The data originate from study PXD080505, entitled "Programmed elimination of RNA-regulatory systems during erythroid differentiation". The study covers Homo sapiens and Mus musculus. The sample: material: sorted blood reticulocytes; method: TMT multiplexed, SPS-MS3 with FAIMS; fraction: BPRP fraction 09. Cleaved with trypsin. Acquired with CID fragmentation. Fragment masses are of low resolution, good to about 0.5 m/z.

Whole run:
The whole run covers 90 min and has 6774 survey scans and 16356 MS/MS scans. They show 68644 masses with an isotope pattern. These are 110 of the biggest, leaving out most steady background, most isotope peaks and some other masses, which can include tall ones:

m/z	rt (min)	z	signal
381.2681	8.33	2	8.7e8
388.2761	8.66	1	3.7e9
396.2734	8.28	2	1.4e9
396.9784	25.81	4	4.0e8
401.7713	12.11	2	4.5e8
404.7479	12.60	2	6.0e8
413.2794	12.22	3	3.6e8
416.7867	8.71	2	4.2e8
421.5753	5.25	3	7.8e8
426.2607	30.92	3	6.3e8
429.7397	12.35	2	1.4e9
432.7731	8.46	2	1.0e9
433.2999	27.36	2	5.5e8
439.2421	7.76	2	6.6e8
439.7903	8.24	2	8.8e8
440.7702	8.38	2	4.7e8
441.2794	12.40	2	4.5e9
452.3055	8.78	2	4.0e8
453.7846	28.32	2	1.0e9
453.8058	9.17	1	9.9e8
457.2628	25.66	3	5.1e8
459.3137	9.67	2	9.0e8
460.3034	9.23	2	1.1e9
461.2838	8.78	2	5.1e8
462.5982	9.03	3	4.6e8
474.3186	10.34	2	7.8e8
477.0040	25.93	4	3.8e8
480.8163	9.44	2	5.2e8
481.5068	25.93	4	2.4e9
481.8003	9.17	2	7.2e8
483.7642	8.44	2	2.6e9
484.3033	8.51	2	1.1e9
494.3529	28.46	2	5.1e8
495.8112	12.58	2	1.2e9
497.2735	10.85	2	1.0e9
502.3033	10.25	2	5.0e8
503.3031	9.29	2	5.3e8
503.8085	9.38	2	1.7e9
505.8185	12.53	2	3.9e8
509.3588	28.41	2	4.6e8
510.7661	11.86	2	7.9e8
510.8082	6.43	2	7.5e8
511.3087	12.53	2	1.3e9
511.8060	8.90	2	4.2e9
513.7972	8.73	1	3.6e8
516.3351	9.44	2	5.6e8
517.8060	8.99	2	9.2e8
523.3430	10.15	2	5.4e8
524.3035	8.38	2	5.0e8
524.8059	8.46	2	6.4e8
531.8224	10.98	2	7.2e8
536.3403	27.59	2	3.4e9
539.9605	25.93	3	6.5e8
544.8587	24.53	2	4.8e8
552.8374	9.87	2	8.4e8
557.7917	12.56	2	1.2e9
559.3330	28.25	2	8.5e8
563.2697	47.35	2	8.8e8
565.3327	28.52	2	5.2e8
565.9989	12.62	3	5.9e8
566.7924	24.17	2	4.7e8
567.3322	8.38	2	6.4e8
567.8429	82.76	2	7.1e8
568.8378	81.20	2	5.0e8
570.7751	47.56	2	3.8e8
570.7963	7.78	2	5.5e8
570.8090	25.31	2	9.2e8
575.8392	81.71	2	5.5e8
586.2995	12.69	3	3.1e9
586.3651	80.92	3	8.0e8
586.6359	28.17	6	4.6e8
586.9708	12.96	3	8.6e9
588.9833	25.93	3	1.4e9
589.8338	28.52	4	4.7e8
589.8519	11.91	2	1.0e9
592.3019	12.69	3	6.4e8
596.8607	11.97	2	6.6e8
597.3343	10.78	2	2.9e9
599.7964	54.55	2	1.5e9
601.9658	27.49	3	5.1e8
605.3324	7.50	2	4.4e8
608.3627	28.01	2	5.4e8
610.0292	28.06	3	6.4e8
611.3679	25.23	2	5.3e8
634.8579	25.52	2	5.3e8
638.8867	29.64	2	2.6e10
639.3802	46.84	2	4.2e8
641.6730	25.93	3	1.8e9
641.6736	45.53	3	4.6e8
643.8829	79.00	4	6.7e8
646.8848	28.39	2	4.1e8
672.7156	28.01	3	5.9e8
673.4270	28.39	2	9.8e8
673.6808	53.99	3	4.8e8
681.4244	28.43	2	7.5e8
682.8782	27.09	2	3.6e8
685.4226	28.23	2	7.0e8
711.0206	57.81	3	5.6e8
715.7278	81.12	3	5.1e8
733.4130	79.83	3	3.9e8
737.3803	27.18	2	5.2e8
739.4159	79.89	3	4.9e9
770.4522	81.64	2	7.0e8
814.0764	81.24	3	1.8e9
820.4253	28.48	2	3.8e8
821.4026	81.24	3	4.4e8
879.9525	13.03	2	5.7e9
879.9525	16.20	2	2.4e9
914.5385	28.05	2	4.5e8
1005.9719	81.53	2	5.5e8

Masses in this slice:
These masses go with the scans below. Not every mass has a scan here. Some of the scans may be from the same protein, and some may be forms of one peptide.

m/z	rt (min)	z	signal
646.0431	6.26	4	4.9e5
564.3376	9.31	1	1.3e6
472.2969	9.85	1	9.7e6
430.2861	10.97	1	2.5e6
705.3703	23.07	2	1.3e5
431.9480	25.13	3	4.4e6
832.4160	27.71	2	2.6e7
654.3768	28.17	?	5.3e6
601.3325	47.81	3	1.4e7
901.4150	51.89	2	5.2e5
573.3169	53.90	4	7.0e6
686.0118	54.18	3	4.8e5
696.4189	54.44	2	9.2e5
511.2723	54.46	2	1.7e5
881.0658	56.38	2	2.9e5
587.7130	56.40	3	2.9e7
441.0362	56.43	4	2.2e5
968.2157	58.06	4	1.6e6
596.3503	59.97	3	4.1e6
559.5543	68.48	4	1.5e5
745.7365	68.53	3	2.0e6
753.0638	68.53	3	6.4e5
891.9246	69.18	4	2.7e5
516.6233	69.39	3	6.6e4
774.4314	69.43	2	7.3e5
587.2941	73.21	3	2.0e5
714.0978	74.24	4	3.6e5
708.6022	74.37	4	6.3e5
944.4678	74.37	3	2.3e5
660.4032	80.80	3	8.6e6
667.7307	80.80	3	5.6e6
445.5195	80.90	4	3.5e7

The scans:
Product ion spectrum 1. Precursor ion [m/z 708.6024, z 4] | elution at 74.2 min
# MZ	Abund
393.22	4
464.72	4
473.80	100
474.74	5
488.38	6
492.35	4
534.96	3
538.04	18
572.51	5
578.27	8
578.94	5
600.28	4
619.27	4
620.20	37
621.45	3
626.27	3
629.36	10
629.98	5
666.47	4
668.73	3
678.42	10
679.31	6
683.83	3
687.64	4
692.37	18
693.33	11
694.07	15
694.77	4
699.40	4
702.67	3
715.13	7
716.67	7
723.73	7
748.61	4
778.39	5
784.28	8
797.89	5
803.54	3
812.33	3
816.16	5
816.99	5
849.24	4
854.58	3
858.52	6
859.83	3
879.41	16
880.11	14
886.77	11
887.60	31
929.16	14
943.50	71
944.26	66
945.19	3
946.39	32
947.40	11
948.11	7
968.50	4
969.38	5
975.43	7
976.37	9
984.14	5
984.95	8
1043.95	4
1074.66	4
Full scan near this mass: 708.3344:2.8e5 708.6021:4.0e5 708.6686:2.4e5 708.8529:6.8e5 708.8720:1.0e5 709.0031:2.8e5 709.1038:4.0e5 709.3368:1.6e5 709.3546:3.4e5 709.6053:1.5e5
Possible sequences:
1) [+229.1629]-GDVVDPYVYVEIHGIPADC[+57.0215]AEQR (0.99)
From: Inactive phospholipase C-like protein 2 (Plcl2, Q8K394)
Peak labels:
y8++: 473.80
b4: 600.28
y12++: 683.83
y6: 778.39
y14++: 797.89
b6: 812.33
b13++: 858.52
y15++: 879.41
b14++: 886.77
y16++: 929.16
b15++: 943.50
y8: 946.39
y8 13C: 947.40
b7: 975.43
b8: 1074.66

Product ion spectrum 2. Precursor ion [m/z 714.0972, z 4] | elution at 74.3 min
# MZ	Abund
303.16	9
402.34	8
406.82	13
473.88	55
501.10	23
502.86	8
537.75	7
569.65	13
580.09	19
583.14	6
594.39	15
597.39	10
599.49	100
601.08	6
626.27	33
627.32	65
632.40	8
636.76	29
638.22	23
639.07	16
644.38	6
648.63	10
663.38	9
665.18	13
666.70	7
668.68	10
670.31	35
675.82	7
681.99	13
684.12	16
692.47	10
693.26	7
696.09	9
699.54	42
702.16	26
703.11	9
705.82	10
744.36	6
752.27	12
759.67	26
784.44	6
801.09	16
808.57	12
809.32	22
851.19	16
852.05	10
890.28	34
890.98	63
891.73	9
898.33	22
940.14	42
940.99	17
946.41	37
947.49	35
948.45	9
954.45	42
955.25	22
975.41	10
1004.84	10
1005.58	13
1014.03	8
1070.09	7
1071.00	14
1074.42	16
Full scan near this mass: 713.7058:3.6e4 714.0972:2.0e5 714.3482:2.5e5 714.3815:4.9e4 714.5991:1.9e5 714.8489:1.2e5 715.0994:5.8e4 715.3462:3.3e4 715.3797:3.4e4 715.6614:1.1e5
Compared with scan 1, the neutral mass is about 21.98 Da heavier. Shared peaks include that scan's b7, b8, y8, y8++ and y12++. Moved by the same mass, divided by the ion's charge: scan 1's b15++ to 954.45, y14++ to 809.32, y15++ to 890.28, y16++ to 940.14.
Possible sequences:
1) [+229.1629]-GDVVDPYVYVEIHGIPADC[+57.0215]AEQR with a sodium ion in place of a proton (+21.982 Da); the site is not settled (0.90)
From: Inactive phospholipase C-like protein 2 (Plcl2, Q8K394)
Peak labels:
y2: 303.16
b2: 402.34
y8++: 473.88
b8++: 537.75
y11++: 627.32
y5: 663.38
y12++: 684.12
b11++: 744.36
y19+++: 752.27
y13++: 759.67
a6: 784.44
b12++: 801.09
y14++: 809.32
y15++: 890.28
b14++: 898.33
y16++: 940.14
y8: 946.41
b15++: 954.45
b7: 975.41
y18++: 1070.09
b8: 1074.42

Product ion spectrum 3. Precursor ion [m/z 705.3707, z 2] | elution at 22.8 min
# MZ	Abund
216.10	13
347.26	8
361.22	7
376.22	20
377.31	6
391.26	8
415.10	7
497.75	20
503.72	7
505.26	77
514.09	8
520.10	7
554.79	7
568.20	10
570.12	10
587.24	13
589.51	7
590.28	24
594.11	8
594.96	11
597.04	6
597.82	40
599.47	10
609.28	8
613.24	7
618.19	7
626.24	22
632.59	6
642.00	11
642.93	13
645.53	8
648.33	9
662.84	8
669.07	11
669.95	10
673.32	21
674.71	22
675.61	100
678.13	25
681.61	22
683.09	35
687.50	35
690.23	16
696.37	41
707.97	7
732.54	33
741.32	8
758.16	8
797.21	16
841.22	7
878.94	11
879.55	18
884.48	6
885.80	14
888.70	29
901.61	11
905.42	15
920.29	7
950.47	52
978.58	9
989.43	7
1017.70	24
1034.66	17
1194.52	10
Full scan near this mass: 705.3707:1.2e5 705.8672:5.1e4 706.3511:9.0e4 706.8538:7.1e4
Possible sequences:
1) SQMLAM[+15.9949]NIEK[+229.1629] (0.99)
From: Eukaryotic translation initiation factor 3 subunit E (Eif3e, P60229)
Peak labels:
b2: 216.10
b3: 347.26
y1: 376.22
y1 13C: 377.31
y2: 505.26
b5-NH3: 514.09
y8++: 597.82
y3: 618.19
b6: 678.13
precursor-H2O++: 696.37
y4: 732.54
y5: 879.55
b8: 905.42
y6: 950.47
b9: 1034.66
y8: 1194.52

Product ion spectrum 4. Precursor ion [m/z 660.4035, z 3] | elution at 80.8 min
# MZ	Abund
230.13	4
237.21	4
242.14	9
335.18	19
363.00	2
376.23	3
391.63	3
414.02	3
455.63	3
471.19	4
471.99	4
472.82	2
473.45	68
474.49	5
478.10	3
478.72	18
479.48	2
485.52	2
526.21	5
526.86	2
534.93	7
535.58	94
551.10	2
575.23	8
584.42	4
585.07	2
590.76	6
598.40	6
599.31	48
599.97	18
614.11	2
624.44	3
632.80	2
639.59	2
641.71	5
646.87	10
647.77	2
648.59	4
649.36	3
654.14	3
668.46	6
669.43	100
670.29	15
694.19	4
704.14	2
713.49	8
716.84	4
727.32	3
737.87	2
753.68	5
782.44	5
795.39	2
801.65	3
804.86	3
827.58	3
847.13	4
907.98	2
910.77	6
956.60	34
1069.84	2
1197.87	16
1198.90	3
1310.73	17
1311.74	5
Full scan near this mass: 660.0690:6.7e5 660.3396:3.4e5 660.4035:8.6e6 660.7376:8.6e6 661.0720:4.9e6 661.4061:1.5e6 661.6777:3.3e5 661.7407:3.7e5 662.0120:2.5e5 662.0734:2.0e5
Possible sequences:
1) [+229.1629]-QILENELQIPVPK[+229.1629] (0.99)
From: FAS-associated factor 1 (Faf1, P54731)
Peak labels:
y4++: 335.18
y1: 376.23
y2: 473.45
y2 13C: 474.49
b6++: 478.72
b7++: 535.58
b3: 584.42
b8++: 599.31
b9-H2O++: 646.87
y4: 669.43
y4 13C: 670.29
b4: 713.49
b5: 827.58
y6: 910.77
b6: 956.60
b7: 1069.84
b8: 1197.87
b8 13C: 1198.90
b9: 1310.73
b9 13C: 1311.74

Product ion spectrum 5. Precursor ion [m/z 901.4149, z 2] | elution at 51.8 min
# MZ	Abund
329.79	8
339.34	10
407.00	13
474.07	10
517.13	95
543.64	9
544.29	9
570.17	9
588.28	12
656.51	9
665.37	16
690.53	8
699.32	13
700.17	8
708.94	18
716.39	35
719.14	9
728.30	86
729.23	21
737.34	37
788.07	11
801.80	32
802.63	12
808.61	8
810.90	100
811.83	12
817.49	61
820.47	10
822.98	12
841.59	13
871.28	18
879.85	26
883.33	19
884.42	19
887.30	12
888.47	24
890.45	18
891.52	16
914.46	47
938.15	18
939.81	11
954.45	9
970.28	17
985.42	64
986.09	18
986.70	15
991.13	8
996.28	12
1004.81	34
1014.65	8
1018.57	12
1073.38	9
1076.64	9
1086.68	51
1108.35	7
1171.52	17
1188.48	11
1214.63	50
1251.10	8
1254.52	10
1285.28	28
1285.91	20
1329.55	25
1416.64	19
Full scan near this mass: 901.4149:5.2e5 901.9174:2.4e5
Possible sequences:
1) [+229.1629]-SEAPNWATQDSGFY (0.99)
From: Eukaryotic translation initiation factor 3 subunit E (Eif3e, P60229)
Peak labels:
b3: 517.13
y5-H2O: 570.17
y5: 588.28
y6-NH3: 699.32
y6-NH3 13C: 700.17
y6: 716.39
b5: 728.30
b5 13C: 729.23
y7: 817.49
y8-NH3: 871.28
y8: 888.47
b6: 914.46
b7: 985.42
b8: 1086.68
y10-NH3: 1171.52
y10: 1188.48
b9: 1214.63
b10: 1329.55
b11: 1416.64

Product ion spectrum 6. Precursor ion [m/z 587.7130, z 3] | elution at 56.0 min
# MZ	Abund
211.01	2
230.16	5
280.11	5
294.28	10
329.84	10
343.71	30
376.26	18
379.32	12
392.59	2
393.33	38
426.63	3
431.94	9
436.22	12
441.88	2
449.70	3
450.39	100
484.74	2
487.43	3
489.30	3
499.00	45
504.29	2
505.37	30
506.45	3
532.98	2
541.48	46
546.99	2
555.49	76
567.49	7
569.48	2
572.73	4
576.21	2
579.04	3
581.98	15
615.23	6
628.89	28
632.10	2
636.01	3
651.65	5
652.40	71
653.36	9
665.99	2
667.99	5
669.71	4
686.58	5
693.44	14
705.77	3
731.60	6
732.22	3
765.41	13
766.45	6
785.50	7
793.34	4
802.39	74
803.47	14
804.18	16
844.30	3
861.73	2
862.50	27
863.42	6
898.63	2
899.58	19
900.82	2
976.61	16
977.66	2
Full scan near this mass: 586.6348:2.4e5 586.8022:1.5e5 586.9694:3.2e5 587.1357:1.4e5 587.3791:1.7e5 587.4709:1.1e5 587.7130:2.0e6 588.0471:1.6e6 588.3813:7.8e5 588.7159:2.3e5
Possible sequences:
1) [+229.1629]-K[+229.1629]VVNPLFEK[+229.1629] (0.99)
From: Large ribosomal subunit protein eL8 (Rpl7a, P12970)
Peak labels:
b1++: 294.28
b2++: 343.71
y1: 376.26
b3++: 393.33
y5++: 431.94
b4++: 450.39
b5++: 499.00
y2: 505.37
y2 13C: 506.45
b6++: 555.49
precursor-H2O+++: 581.98
b7++: 628.89
y3: 652.40
y3 13C: 653.36
b2: 686.58
b8++: 693.44
y4: 765.41
y4 13C: 766.45
b3: 785.50
y5: 862.50
y5 13C: 863.42
b4: 899.58
y6: 976.61
y6 13C: 977.66

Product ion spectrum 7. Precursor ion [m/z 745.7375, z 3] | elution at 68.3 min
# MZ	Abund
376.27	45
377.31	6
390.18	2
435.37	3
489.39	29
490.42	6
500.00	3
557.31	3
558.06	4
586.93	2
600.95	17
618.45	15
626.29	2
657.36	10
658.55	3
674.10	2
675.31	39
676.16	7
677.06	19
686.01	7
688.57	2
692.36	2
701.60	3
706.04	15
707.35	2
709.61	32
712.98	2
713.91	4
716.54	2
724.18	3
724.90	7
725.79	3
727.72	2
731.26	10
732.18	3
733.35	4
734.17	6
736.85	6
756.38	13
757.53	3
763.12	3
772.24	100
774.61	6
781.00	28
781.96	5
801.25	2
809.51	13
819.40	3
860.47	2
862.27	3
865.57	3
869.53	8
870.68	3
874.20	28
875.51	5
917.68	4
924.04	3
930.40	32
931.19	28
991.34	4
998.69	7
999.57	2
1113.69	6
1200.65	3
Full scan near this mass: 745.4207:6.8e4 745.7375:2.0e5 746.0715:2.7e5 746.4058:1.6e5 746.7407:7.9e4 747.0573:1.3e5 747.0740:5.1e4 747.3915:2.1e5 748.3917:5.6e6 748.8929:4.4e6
Possible sequences:
1) [+229.1629]-NVDVVLEDSC[+57.0215]TVGEIK[+229.1629] (0.99)
From: FAS-associated factor 1 (Faf1, P54731)
Peak labels:
y1: 376.27
y1 13C: 377.31
y2: 489.39
y2 13C: 490.42
b9++: 600.95
y3: 618.45
b4: 657.36
b4 13C: 658.55
y4: 675.31
y4 13C: 676.16
b11++ or y11-H2O++: 731.26
b5: 756.38
b12-H2O++: 772.24
y5: 774.61
b12++ or y12-H2O++: 781.00
b13++: 809.51
b6: 869.53
b6 13C: 870.68
b14++: 874.20
y6: 875.51
b15++: 930.40
b7: 998.69
b7 13C: 999.57
b8: 1113.69
b9: 1200.65

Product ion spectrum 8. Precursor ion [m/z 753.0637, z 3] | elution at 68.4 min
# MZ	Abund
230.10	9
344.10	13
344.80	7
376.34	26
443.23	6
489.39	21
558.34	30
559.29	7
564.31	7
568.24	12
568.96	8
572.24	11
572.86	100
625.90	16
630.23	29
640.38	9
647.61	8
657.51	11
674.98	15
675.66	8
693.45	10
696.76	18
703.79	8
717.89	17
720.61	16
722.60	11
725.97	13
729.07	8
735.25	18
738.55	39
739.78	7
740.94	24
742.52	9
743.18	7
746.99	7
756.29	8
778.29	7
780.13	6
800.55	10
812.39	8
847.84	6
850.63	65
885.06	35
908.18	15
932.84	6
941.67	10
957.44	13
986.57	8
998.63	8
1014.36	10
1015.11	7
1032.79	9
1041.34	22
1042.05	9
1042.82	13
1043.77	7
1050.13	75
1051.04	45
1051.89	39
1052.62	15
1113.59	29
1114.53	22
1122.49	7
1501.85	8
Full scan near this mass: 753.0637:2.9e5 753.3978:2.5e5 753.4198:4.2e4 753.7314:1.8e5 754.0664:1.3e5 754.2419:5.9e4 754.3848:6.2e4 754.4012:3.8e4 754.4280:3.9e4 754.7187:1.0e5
Relative to scan 7, this peptide measures about 21.98 Da heavier. The peaks in common include scan 7's b7, y1, y2 and y4. Shifted by that mass, divided by the ion's charge: that scan's b14++ to 885.06, b15++ to 941.67.
Possible sequences:
1) [+229.1629]-NVDVVLEDSC[+57.0215]TVGEIK[+229.1629], carrying a sodium ion in place of a proton (+21.982 Da) at an undetermined site (0.90)
From: FAS-associated factor 1 (Faf1, P54731)
Peak labels:
b1: 344.10
y1: 376.34
b2: 443.23
y2: 489.39
b3: 558.34
b8++: 568.24
y9++: 630.23
b4-NH3: 640.38
b4 or y4-H2O: 657.51
y4: 675.66
b5-H2O: 738.55
b11++ or y11-H2O++: 742.52
y13++: 850.63
b14++: 885.06
y14++: 908.18
b15++: 941.67
y15++: 957.44
b7: 998.63
y8: 1122.49
y11: 1501.85

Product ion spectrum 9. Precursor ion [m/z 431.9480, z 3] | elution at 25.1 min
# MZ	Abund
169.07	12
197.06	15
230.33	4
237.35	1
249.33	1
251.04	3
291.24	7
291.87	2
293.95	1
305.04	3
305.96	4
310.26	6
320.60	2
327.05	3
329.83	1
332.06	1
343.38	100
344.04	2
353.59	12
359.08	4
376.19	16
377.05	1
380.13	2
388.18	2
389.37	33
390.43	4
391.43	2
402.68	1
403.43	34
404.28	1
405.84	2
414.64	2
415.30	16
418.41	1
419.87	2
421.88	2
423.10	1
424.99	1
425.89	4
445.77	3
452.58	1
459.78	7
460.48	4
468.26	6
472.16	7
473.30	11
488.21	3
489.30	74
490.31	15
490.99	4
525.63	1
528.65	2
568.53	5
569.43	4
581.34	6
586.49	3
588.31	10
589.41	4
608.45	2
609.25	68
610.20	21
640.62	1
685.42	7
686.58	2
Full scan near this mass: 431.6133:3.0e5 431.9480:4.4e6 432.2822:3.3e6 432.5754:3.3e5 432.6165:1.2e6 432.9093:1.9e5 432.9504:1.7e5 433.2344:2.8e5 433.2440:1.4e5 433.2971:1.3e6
Possible sequences:
1) [+229.1629]-ELHPVLK[+229.1629] (0.99)
From: Filaggrin-2 (FLG2, Q5D862, Homo sapiens), a common contaminant
Peak labels:
y4++: 343.38
b4++: 353.59
b1: 359.08
y1: 376.19
y1 13C: 377.05
b5++: 403.43
y6++: 468.26
b2: 472.16
y2: 489.30
y2 13C: 490.31
a3: 581.34
y3: 588.31
y3 13C: 589.41
b3: 609.25
b3 13C: 610.20
y4: 685.42
y4 13C: 686.58

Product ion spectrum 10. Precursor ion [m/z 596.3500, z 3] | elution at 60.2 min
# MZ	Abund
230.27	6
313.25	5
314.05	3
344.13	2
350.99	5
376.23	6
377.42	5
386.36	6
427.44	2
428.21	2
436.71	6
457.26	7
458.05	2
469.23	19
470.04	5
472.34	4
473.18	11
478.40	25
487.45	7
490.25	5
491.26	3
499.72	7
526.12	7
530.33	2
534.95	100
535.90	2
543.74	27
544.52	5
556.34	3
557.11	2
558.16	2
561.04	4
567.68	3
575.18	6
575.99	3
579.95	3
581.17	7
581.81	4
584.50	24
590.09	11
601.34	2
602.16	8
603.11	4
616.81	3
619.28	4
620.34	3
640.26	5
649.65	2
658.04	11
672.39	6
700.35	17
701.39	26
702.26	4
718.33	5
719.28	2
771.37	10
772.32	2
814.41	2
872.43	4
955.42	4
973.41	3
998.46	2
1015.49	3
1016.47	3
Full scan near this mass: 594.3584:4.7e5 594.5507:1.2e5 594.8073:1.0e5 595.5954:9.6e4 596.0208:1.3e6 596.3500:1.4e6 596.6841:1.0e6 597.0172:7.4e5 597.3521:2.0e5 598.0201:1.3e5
Possible sequences: none found

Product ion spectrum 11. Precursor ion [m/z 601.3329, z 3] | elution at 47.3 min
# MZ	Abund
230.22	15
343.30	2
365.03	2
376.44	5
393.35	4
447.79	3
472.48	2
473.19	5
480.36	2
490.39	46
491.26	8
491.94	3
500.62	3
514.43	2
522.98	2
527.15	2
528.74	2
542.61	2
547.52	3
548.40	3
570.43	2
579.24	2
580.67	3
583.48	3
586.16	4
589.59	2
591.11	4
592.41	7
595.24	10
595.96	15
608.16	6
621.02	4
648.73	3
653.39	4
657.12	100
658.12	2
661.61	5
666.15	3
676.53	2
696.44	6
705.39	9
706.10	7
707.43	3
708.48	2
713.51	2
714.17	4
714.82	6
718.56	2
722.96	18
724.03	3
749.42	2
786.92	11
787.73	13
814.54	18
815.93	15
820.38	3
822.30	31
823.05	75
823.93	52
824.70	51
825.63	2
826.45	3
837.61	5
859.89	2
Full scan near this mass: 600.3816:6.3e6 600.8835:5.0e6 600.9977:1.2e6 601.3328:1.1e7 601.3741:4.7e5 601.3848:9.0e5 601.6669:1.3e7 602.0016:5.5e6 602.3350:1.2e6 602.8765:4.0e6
Possible sequences:
1) [+229.1629]-YSQVLANGLDNK[+229.1629] + a sodium ion in place of a proton (+21.982 Da) (site open) (0.90)
From: Small ribosomal subunit protein uS13 (Rps18, P62270)
Peak labels:
y1: 376.44
b1: 393.35
b2: 480.36
y2: 490.39
y2 13C: 491.26
y7++: 491.94
b10++: 657.12
y11++: 705.39
b4: 707.43

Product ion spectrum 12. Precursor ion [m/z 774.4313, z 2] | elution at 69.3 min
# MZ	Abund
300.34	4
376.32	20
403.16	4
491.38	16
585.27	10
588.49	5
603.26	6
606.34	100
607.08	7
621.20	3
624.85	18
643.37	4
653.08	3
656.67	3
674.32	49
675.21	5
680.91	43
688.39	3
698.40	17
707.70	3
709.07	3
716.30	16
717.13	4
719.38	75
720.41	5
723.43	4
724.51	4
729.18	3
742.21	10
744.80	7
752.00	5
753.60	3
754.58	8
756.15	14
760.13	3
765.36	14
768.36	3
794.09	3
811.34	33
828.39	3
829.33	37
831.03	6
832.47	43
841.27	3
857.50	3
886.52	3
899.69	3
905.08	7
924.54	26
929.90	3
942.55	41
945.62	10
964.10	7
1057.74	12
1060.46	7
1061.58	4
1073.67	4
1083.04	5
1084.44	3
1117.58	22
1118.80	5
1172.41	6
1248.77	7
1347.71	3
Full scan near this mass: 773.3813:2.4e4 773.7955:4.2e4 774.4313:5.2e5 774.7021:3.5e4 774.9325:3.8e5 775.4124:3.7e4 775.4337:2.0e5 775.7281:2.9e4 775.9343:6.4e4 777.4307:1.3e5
Possible sequences:
1) TVVMGDLLIDDK[+229.1629] (0.99)
From: 5'(3')-deoxyribonucleotidase, cytosolic type (Nt5c, Q9JM14)
Peak labels:
b3: 300.34
y1: 376.32
a4: 403.16
y2: 491.38
b6-H2O: 585.27
b6: 603.26
y3: 606.34
y9++: 624.85
y10++: 674.32
a7: 688.39
b7-H2O: 698.40
b7: 716.30
b7 13C: 717.13
y4: 719.38
y4 13C: 720.41
precursor-H2O++: 765.36
b8-H2O: 811.34
b8: 829.33
y5: 832.47
b9-H2O: 924.54
b9: 942.55
y6: 945.62
b10: 1057.74
y7: 1060.46
y7 13C: 1061.58
y8: 1117.58
b11: 1172.41
y9: 1248.77
y10: 1347.71

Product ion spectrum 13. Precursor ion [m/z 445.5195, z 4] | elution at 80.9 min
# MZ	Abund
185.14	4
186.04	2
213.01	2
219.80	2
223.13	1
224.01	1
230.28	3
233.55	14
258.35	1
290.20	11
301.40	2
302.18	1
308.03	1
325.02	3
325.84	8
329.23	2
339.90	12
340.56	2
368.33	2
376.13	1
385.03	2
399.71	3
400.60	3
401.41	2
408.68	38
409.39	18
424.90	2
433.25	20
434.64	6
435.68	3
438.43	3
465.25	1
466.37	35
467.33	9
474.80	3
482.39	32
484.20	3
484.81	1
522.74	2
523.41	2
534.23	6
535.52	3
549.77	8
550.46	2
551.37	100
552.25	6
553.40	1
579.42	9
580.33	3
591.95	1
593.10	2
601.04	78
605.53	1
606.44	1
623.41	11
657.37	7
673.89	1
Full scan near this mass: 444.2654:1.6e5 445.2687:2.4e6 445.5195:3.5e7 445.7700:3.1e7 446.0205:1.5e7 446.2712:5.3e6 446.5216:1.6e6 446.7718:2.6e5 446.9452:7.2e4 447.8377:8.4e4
Possible sequences: no peptide assigned

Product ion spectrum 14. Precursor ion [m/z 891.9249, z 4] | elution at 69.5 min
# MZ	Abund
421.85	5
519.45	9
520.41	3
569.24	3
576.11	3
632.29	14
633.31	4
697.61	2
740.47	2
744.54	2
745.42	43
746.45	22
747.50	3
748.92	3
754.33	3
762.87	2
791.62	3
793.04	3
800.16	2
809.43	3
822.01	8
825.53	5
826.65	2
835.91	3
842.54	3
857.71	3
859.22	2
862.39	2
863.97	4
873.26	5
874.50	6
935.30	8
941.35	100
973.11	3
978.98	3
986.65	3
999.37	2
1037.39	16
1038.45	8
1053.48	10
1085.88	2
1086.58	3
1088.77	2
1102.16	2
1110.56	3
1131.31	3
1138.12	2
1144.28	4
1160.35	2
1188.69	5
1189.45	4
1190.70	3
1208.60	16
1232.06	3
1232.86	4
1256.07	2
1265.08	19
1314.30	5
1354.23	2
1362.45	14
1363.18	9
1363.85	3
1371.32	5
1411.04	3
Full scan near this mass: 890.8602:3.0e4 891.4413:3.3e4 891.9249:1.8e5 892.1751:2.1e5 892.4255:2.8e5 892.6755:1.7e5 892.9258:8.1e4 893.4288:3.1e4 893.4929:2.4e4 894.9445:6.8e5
Possible sequences:
1) [+229.1629]-SSVELPPYSGTLC[+57.0215]SIQAEDELPDAGQEHQR plus a sodium ion in place of a proton (+21.982 Da), site not determined (0.90)
From: a variant or close relative of Ubiquitin carboxyl-terminal hydrolase 10 (Usp10, P52479)
Peak labels:
y9++: 519.45
y4: 569.24
b4: 632.29
b4 13C: 633.31
b5: 745.42
b5 13C: 746.45
y6: 754.33
b6: 842.54
y9: 1037.39
y9 13C: 1038.45
y21++: 1188.69
y22++: 1232.06
b21++: 1265.08
y24++: 1362.45

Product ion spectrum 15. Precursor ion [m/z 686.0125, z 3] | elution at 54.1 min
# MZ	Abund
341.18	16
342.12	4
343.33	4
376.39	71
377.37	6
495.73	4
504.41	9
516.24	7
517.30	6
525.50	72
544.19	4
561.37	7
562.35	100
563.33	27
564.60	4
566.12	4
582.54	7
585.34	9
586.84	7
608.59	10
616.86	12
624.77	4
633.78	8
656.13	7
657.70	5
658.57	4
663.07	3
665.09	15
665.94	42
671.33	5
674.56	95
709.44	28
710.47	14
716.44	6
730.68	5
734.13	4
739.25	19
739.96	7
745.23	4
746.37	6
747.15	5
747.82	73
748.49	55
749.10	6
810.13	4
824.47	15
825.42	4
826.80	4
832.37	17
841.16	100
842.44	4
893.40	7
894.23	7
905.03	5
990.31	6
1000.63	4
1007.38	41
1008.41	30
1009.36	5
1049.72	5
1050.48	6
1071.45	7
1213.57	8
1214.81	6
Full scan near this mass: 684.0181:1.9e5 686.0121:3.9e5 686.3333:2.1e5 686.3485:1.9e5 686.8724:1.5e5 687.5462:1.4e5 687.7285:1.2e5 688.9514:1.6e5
Possible sequences:
1) [+229.1629]-IDSSNM[+15.9949]NPQDFWK[+229.1629] (0.99)
From: Inactive phospholipase C-like protein 2 (Plcl2, Q8K394)
Peak labels:
y1: 376.39
y1 13C: 377.37
b7++: 504.41
y6++: 525.50
y2: 562.35
y2 13C: 563.33
y7++: 582.54
b9++: 616.86
b10++: 674.56
y3: 709.44
y3 13C: 710.47
b5: 746.37
b11++: 747.82
y4: 824.47
y4 13C: 825.42
b12-H2O++ or b12-NH3++: 832.37
b12++: 841.16
b6: 893.40
b7: 1007.38
b7 13C: 1008.41

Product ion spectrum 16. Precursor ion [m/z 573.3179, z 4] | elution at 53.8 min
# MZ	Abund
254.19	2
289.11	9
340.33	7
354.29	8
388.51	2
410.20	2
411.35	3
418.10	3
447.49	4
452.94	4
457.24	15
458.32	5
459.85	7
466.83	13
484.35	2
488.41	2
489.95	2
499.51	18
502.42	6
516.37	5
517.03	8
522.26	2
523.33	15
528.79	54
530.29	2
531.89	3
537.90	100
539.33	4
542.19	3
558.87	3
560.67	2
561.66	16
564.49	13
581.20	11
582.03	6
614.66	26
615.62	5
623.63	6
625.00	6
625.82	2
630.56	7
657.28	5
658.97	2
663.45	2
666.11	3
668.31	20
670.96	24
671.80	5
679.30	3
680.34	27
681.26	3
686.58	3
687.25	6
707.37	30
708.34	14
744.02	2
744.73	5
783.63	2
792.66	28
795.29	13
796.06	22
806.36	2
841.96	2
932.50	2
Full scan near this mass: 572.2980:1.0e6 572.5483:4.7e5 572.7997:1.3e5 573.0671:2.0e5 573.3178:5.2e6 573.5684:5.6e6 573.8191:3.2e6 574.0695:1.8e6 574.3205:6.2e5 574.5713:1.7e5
Possible sequences:
1) [+229.1629]-QVLHPNIITLHDVYENR (0.99)
From: Death-associated protein kinase 2 (Dapk2, Q8VDF3)
Peak labels:
y2: 289.11
y3: 418.10
b2: 457.24
b2 13C: 458.32
y7++: 466.83
b11+++: 499.51
y8++: 523.33
y13+++: 528.79
b12+++: 537.90
y4: 581.20
b15+++: 668.31
b10-H2O++: 670.96
y5: 680.34
y5 13C: 681.26
b4: 707.37
b4 13C: 708.34
y12++: 744.02
y13++: 792.66
y6: 795.29
y7: 932.50

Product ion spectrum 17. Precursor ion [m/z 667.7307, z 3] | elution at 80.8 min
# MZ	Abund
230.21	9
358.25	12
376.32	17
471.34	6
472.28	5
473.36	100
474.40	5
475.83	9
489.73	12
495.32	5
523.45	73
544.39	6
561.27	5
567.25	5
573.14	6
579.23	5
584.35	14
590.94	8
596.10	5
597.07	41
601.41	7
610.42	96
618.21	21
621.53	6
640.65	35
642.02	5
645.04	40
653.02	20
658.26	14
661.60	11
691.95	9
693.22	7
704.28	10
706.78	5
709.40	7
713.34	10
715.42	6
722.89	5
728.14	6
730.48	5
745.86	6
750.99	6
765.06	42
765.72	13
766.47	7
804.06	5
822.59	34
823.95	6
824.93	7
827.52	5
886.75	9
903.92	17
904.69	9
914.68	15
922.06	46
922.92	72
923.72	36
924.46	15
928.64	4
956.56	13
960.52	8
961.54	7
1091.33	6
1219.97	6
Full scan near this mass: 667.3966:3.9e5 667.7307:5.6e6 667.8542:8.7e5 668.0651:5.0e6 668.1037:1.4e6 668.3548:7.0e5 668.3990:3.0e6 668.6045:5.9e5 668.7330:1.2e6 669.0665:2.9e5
Possible sequences: none found

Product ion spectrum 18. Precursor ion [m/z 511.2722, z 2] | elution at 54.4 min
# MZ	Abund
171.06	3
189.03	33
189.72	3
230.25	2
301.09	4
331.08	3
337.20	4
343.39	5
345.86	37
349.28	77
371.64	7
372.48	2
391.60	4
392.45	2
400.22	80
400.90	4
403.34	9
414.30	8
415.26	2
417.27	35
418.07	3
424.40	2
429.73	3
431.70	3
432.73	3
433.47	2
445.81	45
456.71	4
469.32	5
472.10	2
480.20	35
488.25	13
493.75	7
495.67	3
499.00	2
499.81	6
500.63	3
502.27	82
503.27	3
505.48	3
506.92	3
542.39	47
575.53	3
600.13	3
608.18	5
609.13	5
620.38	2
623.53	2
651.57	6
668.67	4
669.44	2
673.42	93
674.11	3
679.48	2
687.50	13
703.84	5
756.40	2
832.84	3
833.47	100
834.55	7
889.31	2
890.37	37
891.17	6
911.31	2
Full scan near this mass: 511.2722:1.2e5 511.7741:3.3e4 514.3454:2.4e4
Possible sequences:
1) [+229.1629]-LAQMC[+57.0215]GL (0.99)
From: Clathrin heavy chain 1 (Cltc, Q68FD5)
Peak labels:
y2-H2O: 171.06
y2: 189.03
b1: 343.39
y3: 349.28
b2: 414.30
b2 13C: 415.26
y4: 480.20
precursor-H2O++: 502.27
b3: 542.39
y5: 608.18
b4: 673.42
b5: 833.47
b5 13C: 834.55
b6: 890.37
b6 13C: 891.17

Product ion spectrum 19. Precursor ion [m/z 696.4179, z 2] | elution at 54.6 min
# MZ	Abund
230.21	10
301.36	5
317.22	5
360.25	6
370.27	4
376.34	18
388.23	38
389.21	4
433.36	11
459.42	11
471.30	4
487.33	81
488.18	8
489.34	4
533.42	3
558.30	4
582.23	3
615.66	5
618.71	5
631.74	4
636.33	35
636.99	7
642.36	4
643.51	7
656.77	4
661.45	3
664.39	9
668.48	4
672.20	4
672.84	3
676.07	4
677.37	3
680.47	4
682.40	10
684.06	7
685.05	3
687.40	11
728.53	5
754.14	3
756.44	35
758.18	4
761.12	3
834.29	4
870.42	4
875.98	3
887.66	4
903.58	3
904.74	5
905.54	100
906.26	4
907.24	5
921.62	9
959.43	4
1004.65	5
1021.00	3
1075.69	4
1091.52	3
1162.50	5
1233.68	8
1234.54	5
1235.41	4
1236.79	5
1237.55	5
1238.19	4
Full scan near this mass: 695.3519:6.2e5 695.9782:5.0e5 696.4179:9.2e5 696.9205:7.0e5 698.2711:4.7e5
Possible sequences:
1) [+229.1629]-SAVPGDFLK[+229.1629] (0.98)
From: Protein KTI12 homolog (Kti12, Q9D1R2)
Peak labels:
b1: 317.22
a2: 360.25
b2-H2O: 370.27
y1: 376.34
b2: 388.23
b2 13C: 389.21
a3: 459.42
y2-H2O: 471.30
b3: 487.33
b3 13C: 488.18
y2: 489.34
y3: 636.33
precursor-H2O++: 687.40
b6: 756.44
b7: 903.58
y6: 905.54
y7: 1004.65
y8: 1075.69

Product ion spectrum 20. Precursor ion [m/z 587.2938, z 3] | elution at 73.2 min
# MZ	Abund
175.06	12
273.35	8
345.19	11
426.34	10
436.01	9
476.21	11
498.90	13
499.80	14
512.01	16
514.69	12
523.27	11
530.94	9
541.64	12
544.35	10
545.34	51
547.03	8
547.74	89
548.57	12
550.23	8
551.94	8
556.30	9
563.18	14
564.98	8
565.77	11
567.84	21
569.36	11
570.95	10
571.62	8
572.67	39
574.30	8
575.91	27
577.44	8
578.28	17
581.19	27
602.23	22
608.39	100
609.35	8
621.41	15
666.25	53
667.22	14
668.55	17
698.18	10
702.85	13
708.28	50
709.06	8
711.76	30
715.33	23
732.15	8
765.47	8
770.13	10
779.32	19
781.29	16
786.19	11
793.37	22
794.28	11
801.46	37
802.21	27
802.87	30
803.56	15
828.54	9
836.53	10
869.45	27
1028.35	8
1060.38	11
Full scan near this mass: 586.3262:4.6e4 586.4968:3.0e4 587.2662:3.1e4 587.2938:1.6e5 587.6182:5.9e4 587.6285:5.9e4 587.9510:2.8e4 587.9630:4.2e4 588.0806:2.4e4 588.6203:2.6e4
Possible sequences:
1) [+229.1629]-DAEGILEDLQSYR, carrying a sodium ion in place of a proton (+21.982 Da) at an undetermined site (0.90)
From: CYFIP-related Rac1 interactor B (Cyrib, Q921M7)
Peak labels:
y1: 175.06
b1: 345.19
y8++: 523.27
b3: 545.34
b8++: 547.74
b4: 602.23
y10++: 608.39
y5: 666.25
y5 13C: 667.22
b10++: 668.55
y12++: 708.28
b11++: 711.76
b5: 715.33
b12++: 793.37
b6: 828.54
y8-NH3: 1028.35

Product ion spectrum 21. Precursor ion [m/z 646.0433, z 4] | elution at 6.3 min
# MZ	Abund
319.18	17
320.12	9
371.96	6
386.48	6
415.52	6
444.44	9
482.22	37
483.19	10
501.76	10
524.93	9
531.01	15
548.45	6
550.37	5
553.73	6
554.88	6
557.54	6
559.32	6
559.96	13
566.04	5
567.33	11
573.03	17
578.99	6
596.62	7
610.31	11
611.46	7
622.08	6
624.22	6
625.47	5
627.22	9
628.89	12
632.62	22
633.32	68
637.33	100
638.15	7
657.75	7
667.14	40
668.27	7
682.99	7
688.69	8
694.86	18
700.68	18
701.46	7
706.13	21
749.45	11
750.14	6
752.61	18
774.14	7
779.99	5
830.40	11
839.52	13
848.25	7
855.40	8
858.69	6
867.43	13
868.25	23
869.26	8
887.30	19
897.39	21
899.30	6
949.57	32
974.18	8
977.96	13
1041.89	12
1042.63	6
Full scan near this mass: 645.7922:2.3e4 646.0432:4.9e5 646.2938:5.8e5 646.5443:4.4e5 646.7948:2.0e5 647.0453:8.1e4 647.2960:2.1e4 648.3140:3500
Possible sequences:
1) [+229.1629]-QSSYGQHGSGSSQSSGYGQYGSR (0.90)
From: Filaggrin-2 (FLG2, Q5D862, Homo sapiens), a common contaminant
Peak labels:
y3: 319.18
y8++: 444.44
y4: 482.22
y4 13C: 483.19
y5: 610.31
y6: 667.14
y6 13C: 668.27
y7: 830.40
b16-H2O++: 867.43
y8: 887.30

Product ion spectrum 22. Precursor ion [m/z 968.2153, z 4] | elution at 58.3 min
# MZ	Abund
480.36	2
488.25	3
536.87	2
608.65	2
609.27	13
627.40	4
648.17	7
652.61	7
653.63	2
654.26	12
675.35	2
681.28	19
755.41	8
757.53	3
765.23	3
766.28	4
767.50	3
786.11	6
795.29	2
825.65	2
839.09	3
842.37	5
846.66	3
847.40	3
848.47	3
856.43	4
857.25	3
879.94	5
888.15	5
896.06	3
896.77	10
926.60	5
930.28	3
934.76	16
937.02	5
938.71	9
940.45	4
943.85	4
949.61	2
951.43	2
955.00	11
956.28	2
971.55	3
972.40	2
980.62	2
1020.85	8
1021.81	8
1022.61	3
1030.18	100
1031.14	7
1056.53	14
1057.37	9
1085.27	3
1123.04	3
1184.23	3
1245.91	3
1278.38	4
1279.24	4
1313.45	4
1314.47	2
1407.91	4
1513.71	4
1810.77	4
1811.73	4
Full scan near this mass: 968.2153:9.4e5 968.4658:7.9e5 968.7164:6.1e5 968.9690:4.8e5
Possible sequences: none found

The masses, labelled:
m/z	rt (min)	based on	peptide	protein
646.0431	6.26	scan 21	[+229.1629]-QSSYGQHGSGSSQSSGYGQYGSR	FLG2 of Homo sapiens, a contaminant
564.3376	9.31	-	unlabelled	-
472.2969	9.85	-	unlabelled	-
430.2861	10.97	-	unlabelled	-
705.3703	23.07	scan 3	SQMLAM[+15.9949]NIEK[+229.1629]	Eif3e
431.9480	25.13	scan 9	[+229.1629]-ELHPVLK[+229.1629]	FLG2 of Homo sapiens, a contaminant
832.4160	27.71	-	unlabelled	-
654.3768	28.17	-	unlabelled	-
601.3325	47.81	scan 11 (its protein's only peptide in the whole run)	[+229.1629]-YSQVLANGLDNK[+229.1629] with a sodium ion in place of a proton (+21.982 Da); the site is not settled	Rps18 (rests on one peptide)
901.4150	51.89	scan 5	[+229.1629]-SEAPNWATQDSGFY	Eif3e
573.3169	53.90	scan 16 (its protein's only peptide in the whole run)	[+229.1629]-QVLHPNIITLHDVYENR	Dapk2 (rests on one peptide)
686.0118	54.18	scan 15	[+229.1629]-IDSSNM[+15.9949]NPQDFWK[+229.1629]	Plcl2
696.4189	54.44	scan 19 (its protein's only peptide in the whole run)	[+229.1629]-SAVPGDFLK[+229.1629]	Kti12 (rests on one peptide)
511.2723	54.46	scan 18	[+229.1629]-LAQMC[+57.0215]GL	Cltc
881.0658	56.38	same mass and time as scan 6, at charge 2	[+229.1629]-K[+229.1629]VVNPLFEK[+229.1629]	Rpl7a
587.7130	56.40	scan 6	[+229.1629]-K[+229.1629]VVNPLFEK[+229.1629]	Rpl7a
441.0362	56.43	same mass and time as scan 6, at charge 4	[+229.1629]-K[+229.1629]VVNPLFEK[+229.1629]	Rpl7a
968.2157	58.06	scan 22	unlabelled	-
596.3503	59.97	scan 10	unlabelled	-
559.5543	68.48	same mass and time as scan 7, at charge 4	[+229.1629]-NVDVVLEDSC[+57.0215]TVGEIK[+229.1629]	Faf1
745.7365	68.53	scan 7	[+229.1629]-NVDVVLEDSC[+57.0215]TVGEIK[+229.1629]	Faf1
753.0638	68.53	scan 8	[+229.1629]-NVDVVLEDSC[+57.0215]TVGEIK[+229.1629] and a sodium ion in place of a proton (+21.982 Da), position not fixed by the fragments	Faf1
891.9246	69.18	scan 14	[+229.1629]-SSVELPPYSGTLC[+57.0215]SIQAEDELPDAGQEHQR plus a sodium ion in place of a proton (+21.982 Da), site not determined	a variant or close relative of Usp10
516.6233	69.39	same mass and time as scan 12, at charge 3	TVVMGDLLIDDK[+229.1629]	Nt5c
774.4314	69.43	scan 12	TVVMGDLLIDDK[+229.1629]	Nt5c
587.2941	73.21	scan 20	[+229.1629]-DAEGILEDLQSYR, carrying a sodium ion in place of a proton (+21.982 Da) at an undetermined site	Cyrib
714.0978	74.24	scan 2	[+229.1629]-GDVVDPYVYVEIHGIPADC[+57.0215]AEQR + a sodium ion in place of a proton (+21.982 Da) (site open)	Plcl2
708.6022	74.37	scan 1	[+229.1629]-GDVVDPYVYVEIHGIPADC[+57.0215]AEQR	Plcl2
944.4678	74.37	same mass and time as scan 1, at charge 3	[+229.1629]-GDVVDPYVYVEIHGIPADC[+57.0215]AEQR	Plcl2
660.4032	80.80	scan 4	[+229.1629]-QILENELQIPVPK[+229.1629]	Faf1
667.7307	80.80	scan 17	unlabelled	-
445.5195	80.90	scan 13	unlabelled	-

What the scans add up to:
- Scans 1, 2 and 15: 2 peptides of Inactive phospholipase C-like protein 2 (Plcl2, Q8K394). These scans cover residues 683-695 and 777-799 of its 1128 residues.
- Scans 3 and 5: 2 peptides of Eukaryotic translation initiation factor 3 subunit E (Eif3e, P60229). These scans cover residues 415-424 and 432-445 of its 445 residues.
- Scans 4, 7 and 8: 2 peptides of FAS-associated factor 1 (Faf1, P54731). These scans cover residues 110-138 of its 649 residues.
- Scans 9 and 21: 2 peptides of Filaggrin-2 (FLG2, Q5D862, Homo sapiens), a common contaminant. These scans cover residues 40-46 and 540-562 of its 2391 residues.